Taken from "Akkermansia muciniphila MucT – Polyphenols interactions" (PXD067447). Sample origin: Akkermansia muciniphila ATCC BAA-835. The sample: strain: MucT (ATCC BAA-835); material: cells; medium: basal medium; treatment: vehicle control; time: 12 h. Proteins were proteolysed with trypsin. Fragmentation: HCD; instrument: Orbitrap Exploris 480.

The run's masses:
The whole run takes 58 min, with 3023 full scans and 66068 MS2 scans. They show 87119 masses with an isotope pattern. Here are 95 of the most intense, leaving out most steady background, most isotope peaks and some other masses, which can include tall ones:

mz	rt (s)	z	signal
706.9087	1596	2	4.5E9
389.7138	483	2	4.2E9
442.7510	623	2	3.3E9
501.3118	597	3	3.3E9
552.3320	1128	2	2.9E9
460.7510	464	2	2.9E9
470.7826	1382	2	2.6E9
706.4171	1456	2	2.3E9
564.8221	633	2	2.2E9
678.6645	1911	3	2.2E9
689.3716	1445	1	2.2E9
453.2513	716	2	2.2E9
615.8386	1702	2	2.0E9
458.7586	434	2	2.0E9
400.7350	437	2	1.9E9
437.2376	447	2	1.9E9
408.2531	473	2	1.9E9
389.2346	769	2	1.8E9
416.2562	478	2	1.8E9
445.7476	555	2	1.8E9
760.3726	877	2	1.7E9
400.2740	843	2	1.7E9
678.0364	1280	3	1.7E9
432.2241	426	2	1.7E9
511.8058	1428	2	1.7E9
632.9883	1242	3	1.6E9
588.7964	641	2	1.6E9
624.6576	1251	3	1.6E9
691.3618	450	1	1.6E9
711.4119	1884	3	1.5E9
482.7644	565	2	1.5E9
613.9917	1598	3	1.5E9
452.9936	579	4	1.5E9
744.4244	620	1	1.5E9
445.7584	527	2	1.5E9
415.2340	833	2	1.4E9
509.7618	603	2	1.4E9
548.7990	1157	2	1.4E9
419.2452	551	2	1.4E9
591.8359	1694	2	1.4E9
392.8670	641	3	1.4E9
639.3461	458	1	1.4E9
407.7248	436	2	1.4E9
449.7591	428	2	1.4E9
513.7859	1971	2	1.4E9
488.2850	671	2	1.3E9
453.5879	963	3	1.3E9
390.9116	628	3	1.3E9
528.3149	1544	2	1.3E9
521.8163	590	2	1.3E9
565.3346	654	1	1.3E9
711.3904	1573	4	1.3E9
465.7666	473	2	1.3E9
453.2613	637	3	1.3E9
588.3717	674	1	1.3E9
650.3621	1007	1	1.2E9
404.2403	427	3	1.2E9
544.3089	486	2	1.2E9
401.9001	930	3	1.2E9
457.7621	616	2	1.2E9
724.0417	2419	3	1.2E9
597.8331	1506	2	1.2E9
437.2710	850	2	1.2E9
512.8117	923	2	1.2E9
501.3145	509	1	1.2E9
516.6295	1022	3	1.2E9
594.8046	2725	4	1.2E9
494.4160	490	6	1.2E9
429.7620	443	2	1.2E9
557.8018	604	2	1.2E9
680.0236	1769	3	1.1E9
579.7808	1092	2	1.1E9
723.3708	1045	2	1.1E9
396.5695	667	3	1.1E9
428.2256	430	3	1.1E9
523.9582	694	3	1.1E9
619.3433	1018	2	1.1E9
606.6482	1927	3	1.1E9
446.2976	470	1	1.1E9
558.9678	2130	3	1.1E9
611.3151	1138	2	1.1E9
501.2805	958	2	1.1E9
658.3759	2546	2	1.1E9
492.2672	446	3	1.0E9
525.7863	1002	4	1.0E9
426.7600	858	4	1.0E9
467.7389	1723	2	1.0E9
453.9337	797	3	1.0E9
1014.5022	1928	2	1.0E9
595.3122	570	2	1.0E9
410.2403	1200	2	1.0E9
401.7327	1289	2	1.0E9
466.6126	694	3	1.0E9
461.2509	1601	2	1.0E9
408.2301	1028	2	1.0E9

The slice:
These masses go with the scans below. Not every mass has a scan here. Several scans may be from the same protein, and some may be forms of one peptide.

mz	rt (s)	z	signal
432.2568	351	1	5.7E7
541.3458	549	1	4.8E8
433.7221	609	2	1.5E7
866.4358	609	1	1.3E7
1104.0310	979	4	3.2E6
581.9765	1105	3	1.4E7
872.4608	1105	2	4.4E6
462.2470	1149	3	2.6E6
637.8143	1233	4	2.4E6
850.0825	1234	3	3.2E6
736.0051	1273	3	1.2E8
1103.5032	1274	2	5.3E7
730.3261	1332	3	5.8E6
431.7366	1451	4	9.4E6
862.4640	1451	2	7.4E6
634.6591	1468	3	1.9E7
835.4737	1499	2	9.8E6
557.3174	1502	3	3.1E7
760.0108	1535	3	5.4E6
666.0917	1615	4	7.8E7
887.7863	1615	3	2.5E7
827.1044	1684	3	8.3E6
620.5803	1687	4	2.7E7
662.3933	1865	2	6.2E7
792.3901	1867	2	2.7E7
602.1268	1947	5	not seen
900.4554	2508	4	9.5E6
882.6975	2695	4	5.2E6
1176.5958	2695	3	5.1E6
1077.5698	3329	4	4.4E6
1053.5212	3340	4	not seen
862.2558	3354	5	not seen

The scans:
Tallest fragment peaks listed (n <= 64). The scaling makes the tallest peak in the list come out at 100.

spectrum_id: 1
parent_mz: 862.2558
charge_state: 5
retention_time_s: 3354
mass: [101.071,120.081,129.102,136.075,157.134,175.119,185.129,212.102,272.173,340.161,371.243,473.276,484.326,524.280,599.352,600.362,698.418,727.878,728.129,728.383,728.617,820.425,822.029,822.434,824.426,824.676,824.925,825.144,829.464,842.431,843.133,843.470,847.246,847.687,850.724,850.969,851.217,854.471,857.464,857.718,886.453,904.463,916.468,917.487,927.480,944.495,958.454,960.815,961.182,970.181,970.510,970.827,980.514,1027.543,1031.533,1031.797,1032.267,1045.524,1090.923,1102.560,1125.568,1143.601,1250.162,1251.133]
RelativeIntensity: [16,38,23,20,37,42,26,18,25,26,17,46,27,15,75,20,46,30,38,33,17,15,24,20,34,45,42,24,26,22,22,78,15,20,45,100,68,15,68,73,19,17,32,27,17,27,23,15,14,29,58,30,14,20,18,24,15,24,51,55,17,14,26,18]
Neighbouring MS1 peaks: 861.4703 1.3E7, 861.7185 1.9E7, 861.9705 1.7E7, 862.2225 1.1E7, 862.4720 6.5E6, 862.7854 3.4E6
Fragment annotation: y1+ (175.119) | y2+ (272.173) | y3+ (371.243) | y4+ (484.326) | y5+ (599.352) | y6+ (698.418) | y7+ (829.464) | y8+ (944.495) | y9+ (1045.524) | y10+ (1102.560) | b2+ (185.129) | b5+ (524.280) | b28+++ (1031.533) | y9-H2O+ (1027.543) | a2+ (157.134) | internal PNQ (340.161) | imm. Q (101.071) | imm. Y (136.075)
Best match: IAPNQLAIIASGRMTNEELYMVRHLAAQIGTDMVDIVPR
Confidence: probable
Source protein: NADH-quinone oxidoreductase subunit L (CXT95_03730, A0A2N8IF37)

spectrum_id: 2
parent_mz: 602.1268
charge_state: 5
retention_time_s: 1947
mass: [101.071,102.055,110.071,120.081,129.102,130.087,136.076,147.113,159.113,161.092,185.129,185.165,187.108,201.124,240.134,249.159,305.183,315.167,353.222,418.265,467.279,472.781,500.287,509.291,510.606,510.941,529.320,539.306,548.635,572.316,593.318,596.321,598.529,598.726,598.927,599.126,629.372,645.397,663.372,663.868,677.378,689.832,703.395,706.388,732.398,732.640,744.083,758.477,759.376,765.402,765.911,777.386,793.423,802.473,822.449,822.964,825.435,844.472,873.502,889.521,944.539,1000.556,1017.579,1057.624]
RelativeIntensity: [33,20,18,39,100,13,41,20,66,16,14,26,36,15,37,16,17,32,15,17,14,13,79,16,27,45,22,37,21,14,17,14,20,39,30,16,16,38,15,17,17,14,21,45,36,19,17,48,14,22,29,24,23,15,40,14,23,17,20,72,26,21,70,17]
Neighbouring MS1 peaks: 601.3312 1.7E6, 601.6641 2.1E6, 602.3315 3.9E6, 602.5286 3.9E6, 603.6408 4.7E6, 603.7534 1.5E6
Fragment annotation: -
Best match: no reliable match

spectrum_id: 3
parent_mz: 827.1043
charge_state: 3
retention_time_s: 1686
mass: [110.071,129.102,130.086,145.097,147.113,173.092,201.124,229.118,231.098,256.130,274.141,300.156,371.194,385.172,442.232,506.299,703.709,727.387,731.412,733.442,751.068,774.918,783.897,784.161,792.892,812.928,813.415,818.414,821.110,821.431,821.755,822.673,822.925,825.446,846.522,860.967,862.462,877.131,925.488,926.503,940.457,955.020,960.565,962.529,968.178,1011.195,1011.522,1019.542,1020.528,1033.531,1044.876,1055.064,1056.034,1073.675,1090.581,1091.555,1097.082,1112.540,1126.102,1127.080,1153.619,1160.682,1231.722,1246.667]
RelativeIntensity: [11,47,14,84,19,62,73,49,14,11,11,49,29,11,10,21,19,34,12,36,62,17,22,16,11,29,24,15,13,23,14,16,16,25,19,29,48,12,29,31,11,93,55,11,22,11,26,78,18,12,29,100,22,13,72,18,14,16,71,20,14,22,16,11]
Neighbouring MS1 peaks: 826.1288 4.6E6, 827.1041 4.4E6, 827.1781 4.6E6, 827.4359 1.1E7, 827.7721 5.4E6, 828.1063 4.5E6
Fragment annotation: y13++ (812.928) | y14++ (862.462) | y15++ (926.503) | y16++ (955.020) | y17++ (1019.542) | y18++ (1055.064) | y19++ (1090.581) | y19+++ (727.387) | y20++ (1126.102) | y20+++ (751.068) | b2+ (229.118) | b3+ (300.156) | b4+ (371.194) | b5+ (442.232) | a2+ (201.124) | precursor-H2O+++ (821.110) | precursor-NH3+++ (821.431) | imm. H (110.071)
Best match: DIAAAEGKVNVQINGTWHRFPR
Confidence: probable
Source protein: NADH-quinone oxidoreductase subunit L (CXT95_03730, A0A2N8IF37)
Apparently also in the isolation window: TATETTAHWITNKEATSTEASINIARPYVK (4+, m/z 826.93): y1+ (147.113) | b2+ (173.092) | b3+ (274.141) | y4+ (506.299) | y6+ (733.442) | y7+ (846.522) | y8+ (960.565) | b10+ (1112.540) | y10+ (1160.682) | y11+ (1231.722)

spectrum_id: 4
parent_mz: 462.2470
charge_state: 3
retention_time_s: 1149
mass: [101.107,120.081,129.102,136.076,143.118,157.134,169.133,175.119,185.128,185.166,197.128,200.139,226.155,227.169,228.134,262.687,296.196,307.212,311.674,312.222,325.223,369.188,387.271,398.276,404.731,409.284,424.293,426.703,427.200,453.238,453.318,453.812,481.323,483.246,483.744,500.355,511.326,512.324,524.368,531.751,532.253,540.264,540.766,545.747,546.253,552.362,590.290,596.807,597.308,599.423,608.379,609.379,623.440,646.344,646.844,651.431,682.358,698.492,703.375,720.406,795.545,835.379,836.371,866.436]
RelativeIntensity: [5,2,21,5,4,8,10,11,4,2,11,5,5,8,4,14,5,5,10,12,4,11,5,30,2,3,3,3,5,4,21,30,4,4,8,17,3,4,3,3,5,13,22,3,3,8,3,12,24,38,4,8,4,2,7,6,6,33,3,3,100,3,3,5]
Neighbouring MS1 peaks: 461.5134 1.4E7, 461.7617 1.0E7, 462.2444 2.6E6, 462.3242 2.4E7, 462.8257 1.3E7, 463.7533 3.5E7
Fragment annotation: y1+ (175.119) | y5+ (590.290) | y6+ (703.375) | y7+ (866.436) | b2+ (228.134) | b5+ (682.358) | b10-H2O++ (596.807) | a2+ (200.139) | imm. K (101.107) | imm. Y (136.076)
Best match: LNYKYINAETR
Confidence: probable
Source protein: NADH-quinone oxidoreductase subunit L (CXT95_03730, A0A2N8IF37)
Apparently also in the isolation window: KPVVLVIR (2+, m/z 462.32): b2+ (226.155) | b3+ (325.223) | y3+ (387.271) | b4+ (424.293) | y4+ (500.355) | y5+ (599.423) | y6+ (698.492) | y7+ (795.545)

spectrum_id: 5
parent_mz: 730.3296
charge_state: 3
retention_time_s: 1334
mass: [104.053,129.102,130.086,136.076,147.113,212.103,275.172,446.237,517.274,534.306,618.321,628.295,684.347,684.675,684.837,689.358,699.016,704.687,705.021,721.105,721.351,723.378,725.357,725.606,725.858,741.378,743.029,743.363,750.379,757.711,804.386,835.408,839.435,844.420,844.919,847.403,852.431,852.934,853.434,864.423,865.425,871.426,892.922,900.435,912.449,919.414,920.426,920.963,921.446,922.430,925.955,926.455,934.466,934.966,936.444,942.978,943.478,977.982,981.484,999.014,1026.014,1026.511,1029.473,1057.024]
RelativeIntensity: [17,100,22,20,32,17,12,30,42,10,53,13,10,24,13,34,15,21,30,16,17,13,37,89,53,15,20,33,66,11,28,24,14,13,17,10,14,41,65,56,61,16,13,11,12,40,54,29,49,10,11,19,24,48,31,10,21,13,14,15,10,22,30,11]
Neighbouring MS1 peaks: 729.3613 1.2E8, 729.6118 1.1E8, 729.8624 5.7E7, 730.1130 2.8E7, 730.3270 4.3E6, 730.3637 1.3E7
Fragment annotation: y12++ (628.295) | y13++ (684.837) | y14++ (741.378) | y16++ (835.408) | y17++ (892.922) | y18++ (936.444) | y20++ (1029.473) | imm. M (104.053)
Best match: MGESDGMLISADRNPNTN(-17.03)GAR
Confidence: outside chance
Competing matches: MGESDGMLISADRNPN(-17.03)TNGAR (outside chance); MGESDGMLISADRN(-17.03)PNTNGAR (outside chance)
The peaks do not settle the modification site.
Source protein: NADH-quinone oxidoreductase subunit L (CXT95_03730, A0A2N8IF37), if the peptide is right

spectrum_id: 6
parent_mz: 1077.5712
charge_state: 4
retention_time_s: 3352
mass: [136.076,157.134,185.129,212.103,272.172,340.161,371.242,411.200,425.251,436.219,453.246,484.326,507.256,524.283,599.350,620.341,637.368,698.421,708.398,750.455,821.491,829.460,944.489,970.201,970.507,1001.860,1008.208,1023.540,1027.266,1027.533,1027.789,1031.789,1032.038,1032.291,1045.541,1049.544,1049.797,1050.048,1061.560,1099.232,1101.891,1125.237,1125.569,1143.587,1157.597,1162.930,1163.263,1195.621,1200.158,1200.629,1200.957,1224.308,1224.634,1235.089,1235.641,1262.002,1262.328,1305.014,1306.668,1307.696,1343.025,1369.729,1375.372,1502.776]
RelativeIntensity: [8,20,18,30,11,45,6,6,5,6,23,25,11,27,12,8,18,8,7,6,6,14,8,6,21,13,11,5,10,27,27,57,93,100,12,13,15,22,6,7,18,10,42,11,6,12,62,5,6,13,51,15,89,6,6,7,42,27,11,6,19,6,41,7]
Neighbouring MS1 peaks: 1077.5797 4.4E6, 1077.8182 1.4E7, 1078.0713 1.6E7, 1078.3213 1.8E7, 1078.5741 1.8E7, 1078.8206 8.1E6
The same neutral mass as scan 1, at another charge and at about the same time. The peaks in common include scan 1's y2+, y3+, y4+, y5+, y6+, y7+, y8+ and y9+.
Fragment annotation: y2+ (272.172) | y3+ (371.242) | y4+ (484.326) | y5+ (599.350) | y6+ (698.421) | y7+ (829.460) | y8+ (944.489) | y9+ (1045.541) | y19++ (1061.560) | y30+++ (1125.237) | y31+++ (1162.930) | y32+++ (1200.629) | y33+++ (1224.308) | y34+++ (1262.002) | b2+ (185.129) | b5+ (524.283) | b6+ (637.368) | b7+ (708.398) | b8+ (821.491) | y9-H2O+ (1027.533) | b5-NH3+ (507.256) | b6-NH3+ (620.341) | a2+ (157.134) | internal PNQ (340.161) | internal APNQ (411.200) | internal PNQL (453.246) | imm. Y (136.076) | y32+++ 13C (1200.957)
Best match: IAPNQLAIIASGRMTNEELYMVRHLAAQIGTDMVDIVPR
Confidence: probable
Source protein: NADH-quinone oxidoreductase subunit L (CXT95_03730, A0A2N8IF37)

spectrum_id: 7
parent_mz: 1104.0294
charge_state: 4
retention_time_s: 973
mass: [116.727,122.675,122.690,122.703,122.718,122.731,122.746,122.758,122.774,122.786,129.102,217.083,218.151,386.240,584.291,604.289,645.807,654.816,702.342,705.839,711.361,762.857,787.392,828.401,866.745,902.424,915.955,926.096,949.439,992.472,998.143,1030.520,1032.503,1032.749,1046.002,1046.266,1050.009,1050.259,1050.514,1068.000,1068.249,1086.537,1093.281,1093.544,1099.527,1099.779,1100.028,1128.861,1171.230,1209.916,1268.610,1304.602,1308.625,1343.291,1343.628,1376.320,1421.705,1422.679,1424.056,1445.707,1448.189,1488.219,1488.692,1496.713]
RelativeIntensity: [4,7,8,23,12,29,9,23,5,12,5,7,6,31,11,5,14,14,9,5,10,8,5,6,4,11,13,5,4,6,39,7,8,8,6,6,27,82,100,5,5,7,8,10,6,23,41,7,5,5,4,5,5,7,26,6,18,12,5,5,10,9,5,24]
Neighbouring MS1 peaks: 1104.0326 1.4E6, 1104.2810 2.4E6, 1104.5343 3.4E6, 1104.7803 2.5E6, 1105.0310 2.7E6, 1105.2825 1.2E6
Fragment annotation: -
Best match: none found

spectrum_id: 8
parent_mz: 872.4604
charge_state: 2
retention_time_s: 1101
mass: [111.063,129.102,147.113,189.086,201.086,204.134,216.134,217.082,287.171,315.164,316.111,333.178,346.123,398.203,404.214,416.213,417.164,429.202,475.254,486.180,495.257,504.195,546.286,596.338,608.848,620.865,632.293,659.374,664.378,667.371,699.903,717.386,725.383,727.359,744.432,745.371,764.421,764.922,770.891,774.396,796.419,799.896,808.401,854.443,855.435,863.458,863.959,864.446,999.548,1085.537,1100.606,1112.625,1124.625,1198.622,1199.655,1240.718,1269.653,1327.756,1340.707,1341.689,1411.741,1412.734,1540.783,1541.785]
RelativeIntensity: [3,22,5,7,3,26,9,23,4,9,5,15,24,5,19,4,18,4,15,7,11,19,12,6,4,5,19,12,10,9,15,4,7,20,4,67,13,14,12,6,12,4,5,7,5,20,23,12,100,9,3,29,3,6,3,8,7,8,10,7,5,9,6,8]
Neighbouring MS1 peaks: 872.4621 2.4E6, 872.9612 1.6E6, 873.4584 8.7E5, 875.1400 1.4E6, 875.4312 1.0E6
Fragment annotation: y1+ (147.113) | y2+ (204.134) | y3+ (333.178) | y4+ (404.214) | y5+ (475.254) | y6+ (546.286) | y7+ (659.374) | y8+ (774.396) | y10+ (999.548) | y11+ (1112.625) | y12+ (1240.718) | y12++ (620.865) | y13+ (1327.756) | y13++ (664.378) | y14++ (699.903) | y15++ (764.421) | b2+ (217.082) | b3+ (346.123) | b4+ (417.164) | b5+ (504.195) | b6+ (632.293) | b7+ (745.371) | b10+ (1085.537) | b11+ (1198.622) | b12+ (1269.653) | b13+ (1340.707) | b14+ (1411.741) | b15+ (1540.783) | b15++ (770.891) | y1-H2O+ (129.102) | y3-H2O+ (315.164) | b5-H2O+ (486.180) | b7-H2O+ (727.359) | a2+ (189.086) | precursor-H2O++ (863.458) | precursor-NH3++ (863.959) | internal EA (201.086) | internal SK (216.134) | internal ASK (287.171) | internal EASK (416.213) | internal PKDIAA (596.338) | y15++ 13C (764.922) | b14+ 13C (1412.734) | b15+ 13C (1541.785)
Best match: SEEASKLPKDIAAAEGK
Confidence: secure
Source protein: NADH-quinone oxidoreductase subunit L (CXT95_03730, A0A2N8IF37)

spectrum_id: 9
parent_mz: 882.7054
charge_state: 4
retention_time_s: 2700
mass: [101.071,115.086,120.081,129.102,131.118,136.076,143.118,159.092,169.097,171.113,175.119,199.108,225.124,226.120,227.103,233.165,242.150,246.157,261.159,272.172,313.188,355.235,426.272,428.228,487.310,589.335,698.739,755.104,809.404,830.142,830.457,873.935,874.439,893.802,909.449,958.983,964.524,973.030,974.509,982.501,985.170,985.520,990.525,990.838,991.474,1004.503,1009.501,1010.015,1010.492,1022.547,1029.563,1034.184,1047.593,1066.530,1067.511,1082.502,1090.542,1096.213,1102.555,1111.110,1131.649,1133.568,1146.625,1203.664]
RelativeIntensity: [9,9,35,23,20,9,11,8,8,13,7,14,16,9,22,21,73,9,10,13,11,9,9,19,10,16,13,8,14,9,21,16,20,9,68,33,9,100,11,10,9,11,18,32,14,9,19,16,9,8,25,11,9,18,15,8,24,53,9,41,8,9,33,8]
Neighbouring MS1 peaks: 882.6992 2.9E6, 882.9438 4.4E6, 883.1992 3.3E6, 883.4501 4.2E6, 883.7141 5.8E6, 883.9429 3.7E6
Fragment annotation: y1+ (175.119) | y2+ (246.157) | y15++ (809.404) | y16++ (873.935) | y17++ (909.449) | y18++ (958.983) | y19++ (1009.501) | y20++ (1066.530) | y29+++ (1034.184) | y30+++ (1096.213) | b2+ (242.150) | b3+ (428.228) | b8+ (1022.547) | b2-NH3+ (225.124) | b18-NH3++ (1004.503) | imm. Q (101.071) | imm. W (159.092) | y16++ 13C (874.439)
Best match: IQWMPRPIISCANTVAENMGIRTDSPLASEAR
Confidence: probable
Source protein: NADH-quinone oxidoreductase subunit L (CXT95_03730, A0A2N8IF37)

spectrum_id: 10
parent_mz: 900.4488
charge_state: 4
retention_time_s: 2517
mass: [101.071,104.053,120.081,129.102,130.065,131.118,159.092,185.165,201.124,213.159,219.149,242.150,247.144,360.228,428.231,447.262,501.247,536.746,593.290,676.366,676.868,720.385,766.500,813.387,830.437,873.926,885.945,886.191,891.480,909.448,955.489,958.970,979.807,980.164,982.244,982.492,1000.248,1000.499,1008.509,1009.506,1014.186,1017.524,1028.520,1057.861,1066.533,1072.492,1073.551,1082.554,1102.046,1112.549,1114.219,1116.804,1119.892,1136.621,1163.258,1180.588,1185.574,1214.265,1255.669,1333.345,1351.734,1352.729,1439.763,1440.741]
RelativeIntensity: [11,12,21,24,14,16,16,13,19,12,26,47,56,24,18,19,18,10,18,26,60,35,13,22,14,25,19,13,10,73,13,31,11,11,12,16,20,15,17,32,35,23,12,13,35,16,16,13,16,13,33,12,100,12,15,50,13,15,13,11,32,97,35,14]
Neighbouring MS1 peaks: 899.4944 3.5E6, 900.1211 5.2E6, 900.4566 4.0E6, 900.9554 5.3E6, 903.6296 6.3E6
Fragment annotation: y8+ (830.437) | y16++ (873.926) | y17++ (909.448) | y18++ (958.970) | y19++ (1009.506) | y20++ (1066.533) | y21++ (1102.046) | y28+++ (1014.186) | y29+++ (1057.861) | y30+++ (1119.892) | b2+ (242.150) | b3+ (428.231) | b15++ (891.480) | y10-H2O+ (1028.520) | y11-NH3+ (1185.574) | y11-NH3++ (593.290) | y19-H2O++ (1000.499) | b17-H2O++ (982.492) | imm. Q (101.071) | imm. M (104.053) | imm. W (159.092)
Best match: IQWMPRPIISC(+71.04)ANTVAENMGIRTDSPLASEAR
Confidence: outside chance
Source protein: NADH-quinone oxidoreductase subunit L (CXT95_03730, A0A2N8IF37), if the peptide is right

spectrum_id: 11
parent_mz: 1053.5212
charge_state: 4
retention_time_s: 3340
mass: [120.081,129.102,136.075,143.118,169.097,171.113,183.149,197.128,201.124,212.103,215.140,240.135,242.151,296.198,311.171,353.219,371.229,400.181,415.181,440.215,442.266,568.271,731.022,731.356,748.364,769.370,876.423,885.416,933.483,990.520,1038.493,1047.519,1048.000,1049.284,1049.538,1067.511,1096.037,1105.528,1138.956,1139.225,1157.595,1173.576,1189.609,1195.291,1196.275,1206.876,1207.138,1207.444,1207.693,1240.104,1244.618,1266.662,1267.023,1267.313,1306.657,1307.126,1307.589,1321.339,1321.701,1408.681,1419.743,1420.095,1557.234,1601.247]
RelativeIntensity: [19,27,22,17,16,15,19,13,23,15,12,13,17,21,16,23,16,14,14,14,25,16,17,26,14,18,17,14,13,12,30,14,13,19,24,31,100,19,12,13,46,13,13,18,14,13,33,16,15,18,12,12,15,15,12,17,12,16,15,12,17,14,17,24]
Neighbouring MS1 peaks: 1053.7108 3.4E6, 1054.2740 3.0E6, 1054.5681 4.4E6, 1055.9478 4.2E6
Fragment annotation: y7+ (748.364) | y8+ (885.416) | y25++ (1408.681) | y28++ (1557.234) | y28+++ (1038.493) | y29+++ (1067.511) | b2+ (171.113) | b4+ (371.229) | b4-H2O+ (353.219) | a2+ (143.118) | imm. F (120.081) | imm. Y (136.075)
Best match: GILSLGEDLISPEAGFTAEDLDKLDYLFMTAHSANETAR
Confidence: uncertain
Source protein: NADH-quinone oxidoreductase subunit L (CXT95_03730, A0A2N8IF37), if the peptide is right

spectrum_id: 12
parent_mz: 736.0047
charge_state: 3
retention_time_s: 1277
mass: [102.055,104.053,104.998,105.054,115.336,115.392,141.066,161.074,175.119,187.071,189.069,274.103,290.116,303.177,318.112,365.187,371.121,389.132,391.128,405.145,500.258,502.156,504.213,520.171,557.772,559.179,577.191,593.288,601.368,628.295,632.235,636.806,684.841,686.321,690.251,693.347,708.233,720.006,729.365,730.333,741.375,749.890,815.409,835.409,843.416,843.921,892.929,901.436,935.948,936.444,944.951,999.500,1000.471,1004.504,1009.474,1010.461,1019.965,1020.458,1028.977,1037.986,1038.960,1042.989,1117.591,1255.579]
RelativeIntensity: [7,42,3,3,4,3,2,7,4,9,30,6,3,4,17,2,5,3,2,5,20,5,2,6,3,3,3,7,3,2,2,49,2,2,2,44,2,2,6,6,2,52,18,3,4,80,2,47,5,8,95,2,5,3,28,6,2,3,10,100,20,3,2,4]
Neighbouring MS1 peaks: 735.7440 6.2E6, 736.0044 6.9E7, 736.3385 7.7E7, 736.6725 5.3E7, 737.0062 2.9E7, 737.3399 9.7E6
Fragment annotation: y1+ (175.119) | y3+ (303.177) | y7+ (729.365) | y7++ (365.187) | y8+ (843.416) | y9+ (999.500) | y9++ (500.258) | y10++ (557.772) | y11++ (593.288) | y12++ (636.806) | y13++ (693.347) | y14++ (749.890) | y15++ (815.409) | y16++ (843.921) | y17++ (901.436) | y18++ (944.951) | y19++ (1009.474) | y20++ (1037.986) | b2+ (189.069) | b3+ (318.112) | b4+ (405.145) | b5+ (520.171) | b6+ (577.191) | b7+ (708.233) | y12-NH3+ (1255.579) | y12-NH3++ (628.295) | y13-NH3++ (684.841) | y14-NH3++ (741.375) | y16-NH3++ (835.409) | y17-NH3++ (892.929) | y18-H2O++ (935.948) | y18-NH3++ (936.444) | y19-H2O++ (1000.471) | y20-H2O++ (1028.977) | b5-H2O+ (502.156) | b6-H2O+ (559.179) | a2+ (161.074) | a3+ (290.116) | precursor-NH3+++ (730.333) | internal GE (187.071) | internal GES (274.103) | internal GESD (389.132) | internal SDGM (391.128) | imm. E (102.055) | imm. M (104.053)
Best match: MGESDGMLISADRNPNTNGAR
Confidence: secure
Source protein: NADH-quinone oxidoreductase subunit L (CXT95_03730, A0A2N8IF37)

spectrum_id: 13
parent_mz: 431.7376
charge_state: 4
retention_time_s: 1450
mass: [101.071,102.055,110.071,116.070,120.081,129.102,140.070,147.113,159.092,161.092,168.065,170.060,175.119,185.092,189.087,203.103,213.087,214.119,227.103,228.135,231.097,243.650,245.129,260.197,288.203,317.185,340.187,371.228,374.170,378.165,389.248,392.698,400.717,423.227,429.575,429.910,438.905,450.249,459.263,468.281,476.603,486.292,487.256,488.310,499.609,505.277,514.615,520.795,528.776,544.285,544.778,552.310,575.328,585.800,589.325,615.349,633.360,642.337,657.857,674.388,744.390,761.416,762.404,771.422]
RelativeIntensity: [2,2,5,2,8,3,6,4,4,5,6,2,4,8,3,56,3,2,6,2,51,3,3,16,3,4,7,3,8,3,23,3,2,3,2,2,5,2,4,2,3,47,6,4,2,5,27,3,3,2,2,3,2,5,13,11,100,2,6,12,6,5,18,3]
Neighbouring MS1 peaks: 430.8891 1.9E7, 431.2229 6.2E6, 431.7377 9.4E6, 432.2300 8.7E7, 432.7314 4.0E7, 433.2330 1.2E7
Fragment annotation: y1+ (175.119) | y8++ (528.776) | y9++ (585.800) | y10++ (642.337) | b2+ (214.119) | imm. Q (101.071) | imm. H (110.071) | imm. F (120.081) | imm. W (159.092)
Best match: VNVQINGTWHRFPR
Confidence: probable
Source protein: NADH-quinone oxidoreductase subunit L (CXT95_03730, A0A2N8IF37)
Apparently also in the isolation window: TEFPELK (2+, m/z 432.23): y1+ (147.113) | b2+ (231.097) | y2+ (260.197) | b3+ (378.165) | y4+ (486.292) | y5+ (633.360) | y6+ (762.404)

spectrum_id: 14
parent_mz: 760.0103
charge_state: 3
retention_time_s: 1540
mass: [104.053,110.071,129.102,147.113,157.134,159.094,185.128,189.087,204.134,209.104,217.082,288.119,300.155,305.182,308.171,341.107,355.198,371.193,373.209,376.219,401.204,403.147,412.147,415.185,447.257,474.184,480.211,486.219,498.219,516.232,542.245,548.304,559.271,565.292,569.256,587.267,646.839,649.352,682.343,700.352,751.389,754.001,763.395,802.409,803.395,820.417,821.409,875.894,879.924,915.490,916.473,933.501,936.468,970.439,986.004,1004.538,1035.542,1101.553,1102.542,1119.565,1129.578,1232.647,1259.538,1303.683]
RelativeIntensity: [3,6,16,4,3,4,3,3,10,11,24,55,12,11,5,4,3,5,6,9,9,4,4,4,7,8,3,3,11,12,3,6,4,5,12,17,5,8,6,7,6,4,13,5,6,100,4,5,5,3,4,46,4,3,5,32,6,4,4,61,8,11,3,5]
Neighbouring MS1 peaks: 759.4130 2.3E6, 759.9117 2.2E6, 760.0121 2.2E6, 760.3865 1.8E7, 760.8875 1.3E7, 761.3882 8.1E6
Fragment annotation: y1+ (147.113) | y9+ (1129.578) | y9++ (565.292) | y14++ (875.894) | y1-H2O+ (129.102) | b3-NH3+ (341.107) | b4-NH3+ (412.147) | precursor-H2O+++ (754.001) | imm. M (104.053) | imm. H (110.071) | imm. W (159.094)
Best match: QNDAVNSCWMPDSHRLNYK
Confidence: uncertain
Source protein: NADH-quinone oxidoreductase subunit L (CXT95_03730, A0A2N8IF37), if the peptide is right
Apparently also in the isolation window: TDALDALGNTTAATGK (2+, m/z 760.39): y2+ (204.134) | b2+ (217.082) | b3+ (288.119) | y3+ (305.182) | y4+ (376.219) | b4+ (401.204) | y5+ (447.257) | b5+ (516.232) | y6+ (548.304) | b6+ (587.267) | y7+ (649.352) | b7+ (700.352) | y8+ (763.395) | y9+ (820.417) | y10+ (933.501) | y11+ (1004.538) | y12+ (1119.565) | y13+ (1232.647) | y14+ (1303.683)

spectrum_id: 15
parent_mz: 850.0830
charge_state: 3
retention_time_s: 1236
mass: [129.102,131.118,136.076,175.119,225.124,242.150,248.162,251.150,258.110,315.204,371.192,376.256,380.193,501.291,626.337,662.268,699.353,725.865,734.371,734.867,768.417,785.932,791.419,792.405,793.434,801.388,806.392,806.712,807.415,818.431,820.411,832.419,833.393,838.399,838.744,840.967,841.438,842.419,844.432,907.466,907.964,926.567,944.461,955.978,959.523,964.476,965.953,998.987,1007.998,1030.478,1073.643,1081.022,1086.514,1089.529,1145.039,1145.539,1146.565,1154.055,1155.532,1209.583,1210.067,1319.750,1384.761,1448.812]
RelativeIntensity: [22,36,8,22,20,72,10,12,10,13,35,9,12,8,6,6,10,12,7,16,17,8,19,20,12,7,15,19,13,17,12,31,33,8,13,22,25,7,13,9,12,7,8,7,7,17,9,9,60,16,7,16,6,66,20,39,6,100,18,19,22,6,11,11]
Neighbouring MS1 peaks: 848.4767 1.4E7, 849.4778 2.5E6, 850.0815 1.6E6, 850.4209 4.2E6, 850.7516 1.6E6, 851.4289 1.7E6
Fragment annotation: y2+ (248.162) | y3+ (376.256) | y10++ (626.337) | y13++ (768.417) | y15++ (907.466) | y16++ (964.476) | y17++ (1007.998) | y18++ (1089.529) | y19++ (1154.055) | b2+ (242.150) | b3+ (371.192) | y1-H2O+ (129.102) | y14-NH3++ (841.438) | y16-NH3++ (955.978) | y17-H2O++ (998.987) | y18-NH3++ (1081.022) | y19-H2O++ (1145.039) | y19-NH3++ (1145.539) | y20-NH3++ (1209.583) | b2-NH3+ (225.124) | internal QE (258.110) | imm. Y (136.076) | y15++ 13C (907.964)
Best match: LQEYSNDYGQVEGRFEEKKTK
Confidence: probable
Source protein: NADH-quinone oxidoreductase subunit L (CXT95_03730, A0A2N8IF37)

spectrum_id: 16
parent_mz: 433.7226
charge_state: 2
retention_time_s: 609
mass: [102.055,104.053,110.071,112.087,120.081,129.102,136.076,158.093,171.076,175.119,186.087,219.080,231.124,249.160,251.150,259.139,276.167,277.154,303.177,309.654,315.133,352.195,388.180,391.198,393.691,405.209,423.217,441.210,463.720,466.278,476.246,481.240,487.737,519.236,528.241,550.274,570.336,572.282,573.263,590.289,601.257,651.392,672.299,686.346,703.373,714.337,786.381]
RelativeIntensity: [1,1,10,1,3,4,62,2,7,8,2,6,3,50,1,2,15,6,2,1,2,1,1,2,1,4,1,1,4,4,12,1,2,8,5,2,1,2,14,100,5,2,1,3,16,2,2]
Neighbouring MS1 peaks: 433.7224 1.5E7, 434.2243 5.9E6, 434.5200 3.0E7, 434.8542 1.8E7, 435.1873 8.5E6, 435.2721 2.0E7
Relative to scan 4, the neutral mass is about 518.29 Da lighter. Recurring here: that scan's y1+, y5+ and y6+.
Fragment annotation: y1+ (175.119) | y2+ (276.167) | y3+ (405.209) | y4+ (476.246) | y5+ (590.289) | y6+ (703.373) | b2+ (277.154) | b3+ (391.198) | y1-NH3+ (158.093) | y3-NH3+ (388.180) | y5-H2O+ (572.282) | y6-NH3+ (686.346) | b5-H2O+ (573.263) | a2+ (249.160) | internal NA (186.087) | imm. E (102.055) | imm. R-NH3 (112.087) | imm. Y (136.076)
Best match: YINAETR
Confidence: secure
Source protein: NADH-quinone oxidoreductase subunit L (CXT95_03730, A0A2N8IF37)

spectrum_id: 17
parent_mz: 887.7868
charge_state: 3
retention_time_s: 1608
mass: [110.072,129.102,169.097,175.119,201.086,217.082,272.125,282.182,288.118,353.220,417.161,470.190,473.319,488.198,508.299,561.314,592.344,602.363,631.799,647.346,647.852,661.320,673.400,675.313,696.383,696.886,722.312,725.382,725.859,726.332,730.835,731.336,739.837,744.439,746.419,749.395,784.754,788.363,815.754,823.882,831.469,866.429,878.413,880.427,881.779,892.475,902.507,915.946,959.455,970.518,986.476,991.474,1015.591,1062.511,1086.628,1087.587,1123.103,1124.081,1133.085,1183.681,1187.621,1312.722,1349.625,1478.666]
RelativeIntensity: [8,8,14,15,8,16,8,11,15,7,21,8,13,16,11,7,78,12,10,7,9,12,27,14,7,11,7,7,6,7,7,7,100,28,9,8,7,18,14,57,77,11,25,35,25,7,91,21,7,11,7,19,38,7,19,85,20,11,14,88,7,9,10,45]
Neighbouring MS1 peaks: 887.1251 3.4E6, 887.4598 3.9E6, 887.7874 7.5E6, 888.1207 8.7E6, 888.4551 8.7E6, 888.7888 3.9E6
Fragment annotation: y1+ (175.119) | y4+ (473.319) | y5+ (602.363) | y6+ (673.400) | y7+ (744.439) | y8+ (831.469) | y9+ (902.507) | y10+ (1015.591) | y10++ (508.299) | y11+ (1086.628) | y12+ (1183.681) | y12++ (592.344) | y13+ (1312.722) | y17++ (892.475) | y18++ (970.518) | y20++ (1087.587) | y21++ (1123.103) | y22++ (1187.621) | b2+ (217.082) | b3+ (288.118) | b4+ (417.161) | b5+ (488.198) | b7+ (722.312) | b8+ (878.413) | b12+ (1349.625) | b12++ (675.313) | b13+ (1478.666) | b13++ (739.837) | b14++ (788.363) | b15++ (823.882) | b16++ (880.427) | b17++ (915.946) | b18++ (959.455) | b5-H2O+ (470.190) | b13-H2O++ (730.835) | precursor-H2O+++ (881.779) | internal AP (169.097) | internal AE (201.086) | internal AEA (272.125) | internal PAL (282.182) | internal PALA (353.220) | imm. H (110.072) | b13-H2O++ 13C (731.336)
Best match: TDAEAPHRPSTWEPALASAAEAVKR
Confidence: secure
Source protein: NADH-quinone oxidoreductase subunit L (CXT95_03730, A0A2N8IF37)

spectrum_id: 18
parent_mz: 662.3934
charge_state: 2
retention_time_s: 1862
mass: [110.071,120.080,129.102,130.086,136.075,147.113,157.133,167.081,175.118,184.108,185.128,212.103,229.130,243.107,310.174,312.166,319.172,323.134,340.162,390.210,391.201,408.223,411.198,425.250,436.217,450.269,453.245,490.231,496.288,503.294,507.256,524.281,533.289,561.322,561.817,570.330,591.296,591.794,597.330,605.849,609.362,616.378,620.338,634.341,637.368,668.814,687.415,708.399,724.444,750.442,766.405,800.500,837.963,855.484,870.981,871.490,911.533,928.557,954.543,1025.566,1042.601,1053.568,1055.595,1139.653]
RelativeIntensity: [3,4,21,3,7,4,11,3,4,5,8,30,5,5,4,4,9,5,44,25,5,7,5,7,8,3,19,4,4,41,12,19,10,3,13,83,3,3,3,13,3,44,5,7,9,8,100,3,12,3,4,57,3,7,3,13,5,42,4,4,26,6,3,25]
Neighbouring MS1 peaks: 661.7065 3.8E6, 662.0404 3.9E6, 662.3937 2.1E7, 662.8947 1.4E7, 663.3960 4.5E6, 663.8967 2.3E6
Relative to scan 1, the neutral mass is about 2983.47 Da lighter. Shared peaks include that scan's b2+, b5+ and y1+.
Fragment annotation: y1+ (175.118) | y3+ (319.172) | y4+ (390.210) | y5+ (503.294) | y6+ (616.378) | y7+ (687.415) | y8+ (800.500) | y9+ (928.557) | y10+ (1042.601) | y11+ (1139.653) | y11++ (570.330) | y12++ (605.849) | b2+ (185.128) | b5+ (524.281) | b6+ (637.368) | b7+ (708.399) | y9-NH3+ (911.533) | y10-NH3+ (1025.566) | y11-H2O++ (561.322) | y11-NH3++ (561.817) | y12-NH3++ (597.330) | b5-NH3+ (507.256) | b6-NH3+ (620.338) | a2+ (157.133) | a5+ (496.288) | internal PN-CO (184.108) | internal PN (212.103) | internal NQ (243.107) | internal PNQ (340.162) | internal APNQ (411.198) | internal PNQL (453.245)
Best match: IAPNQLAIIASGR
Confidence: secure
Source protein: NADH-quinone oxidoreductase subunit L (CXT95_03730, A0A2N8IF37)

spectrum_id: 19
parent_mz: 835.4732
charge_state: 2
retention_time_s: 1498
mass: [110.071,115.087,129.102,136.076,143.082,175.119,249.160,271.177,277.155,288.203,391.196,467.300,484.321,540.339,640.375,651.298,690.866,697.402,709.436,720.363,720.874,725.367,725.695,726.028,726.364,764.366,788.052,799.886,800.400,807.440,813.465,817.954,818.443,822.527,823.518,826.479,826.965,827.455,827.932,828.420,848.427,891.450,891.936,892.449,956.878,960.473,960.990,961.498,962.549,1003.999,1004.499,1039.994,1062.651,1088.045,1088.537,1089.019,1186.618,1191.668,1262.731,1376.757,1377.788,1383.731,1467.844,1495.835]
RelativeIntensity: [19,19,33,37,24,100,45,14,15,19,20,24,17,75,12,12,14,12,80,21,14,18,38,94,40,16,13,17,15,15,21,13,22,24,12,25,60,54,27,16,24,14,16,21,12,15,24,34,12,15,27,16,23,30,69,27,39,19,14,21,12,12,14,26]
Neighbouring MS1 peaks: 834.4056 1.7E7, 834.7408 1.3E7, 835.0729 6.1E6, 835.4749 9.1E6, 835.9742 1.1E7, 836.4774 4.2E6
Relative to scan 16, this peptide measures about 803.50 Da heavier. Recurring here: scan 16's b2+, b3+ and y1+.
Fragment annotation: y1+ (175.119) | y2+ (288.203) | y4+ (484.321) | y6+ (709.436) | y7+ (822.527) | y9++ (540.339) | y11++ (640.375) | y12++ (697.402) | b2+ (277.155) | b3+ (391.196) | b7+ (848.427) | b8+ (961.498) | b10+ (1186.618) | b13+ (1495.835) | y2-NH3+ (271.177) | y4-NH3+ (467.300) | y9-NH3+ (1062.651) | y10-NH3+ (1191.668) | y11-NH3+ (1262.731) | y12-NH3+ (1376.757) | a2+ (249.160) | precursor-H2O++ (826.479) | precursor-NH3++ (826.965) | imm. Y (136.076)
Best match: YINAETRIPQPVIR
Confidence: secure
Source protein: NADH-quinone oxidoreductase subunit L (CXT95_03730, A0A2N8IF37)

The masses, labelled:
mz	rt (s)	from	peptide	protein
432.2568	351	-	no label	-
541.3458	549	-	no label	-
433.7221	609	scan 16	YINAETR	NADH-quinone oxidoreductase subunit L (A0A2N8IF37)
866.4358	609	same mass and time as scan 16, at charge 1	YINAETR	NADH-quinone oxidoreductase subunit L (A0A2N8IF37)
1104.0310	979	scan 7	no label	-
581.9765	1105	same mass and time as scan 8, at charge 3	SEEASKLPKDIAAAEGK	NADH-quinone oxidoreductase subunit L (A0A2N8IF37)
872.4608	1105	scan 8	SEEASKLPKDIAAAEGK	NADH-quinone oxidoreductase subunit L (A0A2N8IF37)
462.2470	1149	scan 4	LNYKYINAETR	NADH-quinone oxidoreductase subunit L (A0A2N8IF37)
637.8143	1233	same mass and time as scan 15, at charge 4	LQEYSNDYGQVEGRFEEKKTK	NADH-quinone oxidoreductase subunit L (A0A2N8IF37)
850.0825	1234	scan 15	LQEYSNDYGQVEGRFEEKKTK	NADH-quinone oxidoreductase subunit L (A0A2N8IF37)
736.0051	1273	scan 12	MGESDGMLISADRNPNTNGAR	NADH-quinone oxidoreductase subunit L (A0A2N8IF37)
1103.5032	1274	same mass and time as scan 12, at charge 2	MGESDGMLISADRNPNTNGAR	NADH-quinone oxidoreductase subunit L (A0A2N8IF37)
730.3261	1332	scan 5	MGESDGMLISADRNPNTN(-17.03)GAR (only a guess)	NADH-quinone oxidoreductase subunit L (A0A2N8IF37), if the peptide is right
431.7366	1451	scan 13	VNVQINGTWHRFPR	NADH-quinone oxidoreductase subunit L (A0A2N8IF37)
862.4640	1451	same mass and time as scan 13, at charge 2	VNVQINGTWHRFPR	NADH-quinone oxidoreductase subunit L (A0A2N8IF37)
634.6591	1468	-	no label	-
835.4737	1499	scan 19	YINAETRIPQPVIR	NADH-quinone oxidoreductase subunit L (A0A2N8IF37)
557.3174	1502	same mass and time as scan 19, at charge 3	YINAETRIPQPVIR	NADH-quinone oxidoreductase subunit L (A0A2N8IF37)
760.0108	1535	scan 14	QNDAVNSCWMPDSHRLNYK (uncertain)	NADH-quinone oxidoreductase subunit L (A0A2N8IF37), if the peptide is right
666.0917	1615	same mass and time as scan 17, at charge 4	TDAEAPHRPSTWEPALASAAEAVKR	NADH-quinone oxidoreductase subunit L (A0A2N8IF37)
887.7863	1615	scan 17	TDAEAPHRPSTWEPALASAAEAVKR	NADH-quinone oxidoreductase subunit L (A0A2N8IF37)
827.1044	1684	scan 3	DIAAAEGKVNVQINGTWHRFPR	NADH-quinone oxidoreductase subunit L (A0A2N8IF37)
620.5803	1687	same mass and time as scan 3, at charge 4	DIAAAEGKVNVQINGTWHRFPR	NADH-quinone oxidoreductase subunit L (A0A2N8IF37)
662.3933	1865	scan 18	IAPNQLAIIASGR	NADH-quinone oxidoreductase subunit L (A0A2N8IF37)
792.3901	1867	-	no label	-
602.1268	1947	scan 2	no label	-
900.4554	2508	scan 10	IQWMPRPIISC(+71.04)ANTVAENMGIRTDSPLASEAR (only a guess)	NADH-quinone oxidoreductase subunit L (A0A2N8IF37), if the peptide is right
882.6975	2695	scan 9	IQWMPRPIISCANTVAENMGIRTDSPLASEAR	NADH-quinone oxidoreductase subunit L (A0A2N8IF37)
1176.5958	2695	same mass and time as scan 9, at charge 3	IQWMPRPIISCANTVAENMGIRTDSPLASEAR	NADH-quinone oxidoreductase subunit L (A0A2N8IF37)
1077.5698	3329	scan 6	IAPNQLAIIASGRMTNEELYMVRHLAAQIGTDMVDIVPR	NADH-quinone oxidoreductase subunit L (A0A2N8IF37)
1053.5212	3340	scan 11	GILSLGEDLISPEAGFTAEDLDKLDYLFMTAHSANETAR (uncertain)	NADH-quinone oxidoreductase subunit L (A0A2N8IF37), if the peptide is right
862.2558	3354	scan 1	IAPNQLAIIASGRMTNEELYMVRHLAAQIGTDMVDIVPR	NADH-quinone oxidoreductase subunit L (A0A2N8IF37)

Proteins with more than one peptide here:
- Scans 1, 3, 4, 6, 8, 9, 12, 13, 15, 16, 17, 18 and 19: 12 peptides of NADH-quinone oxidoreductase subunit L (CXT95_03730, A0A2N8IF37). These scans cover residues 2-32, 91-122, 148-168 and 302-404 of its 578 residues. Scans 5, 10, 11 and 14 may belong here too.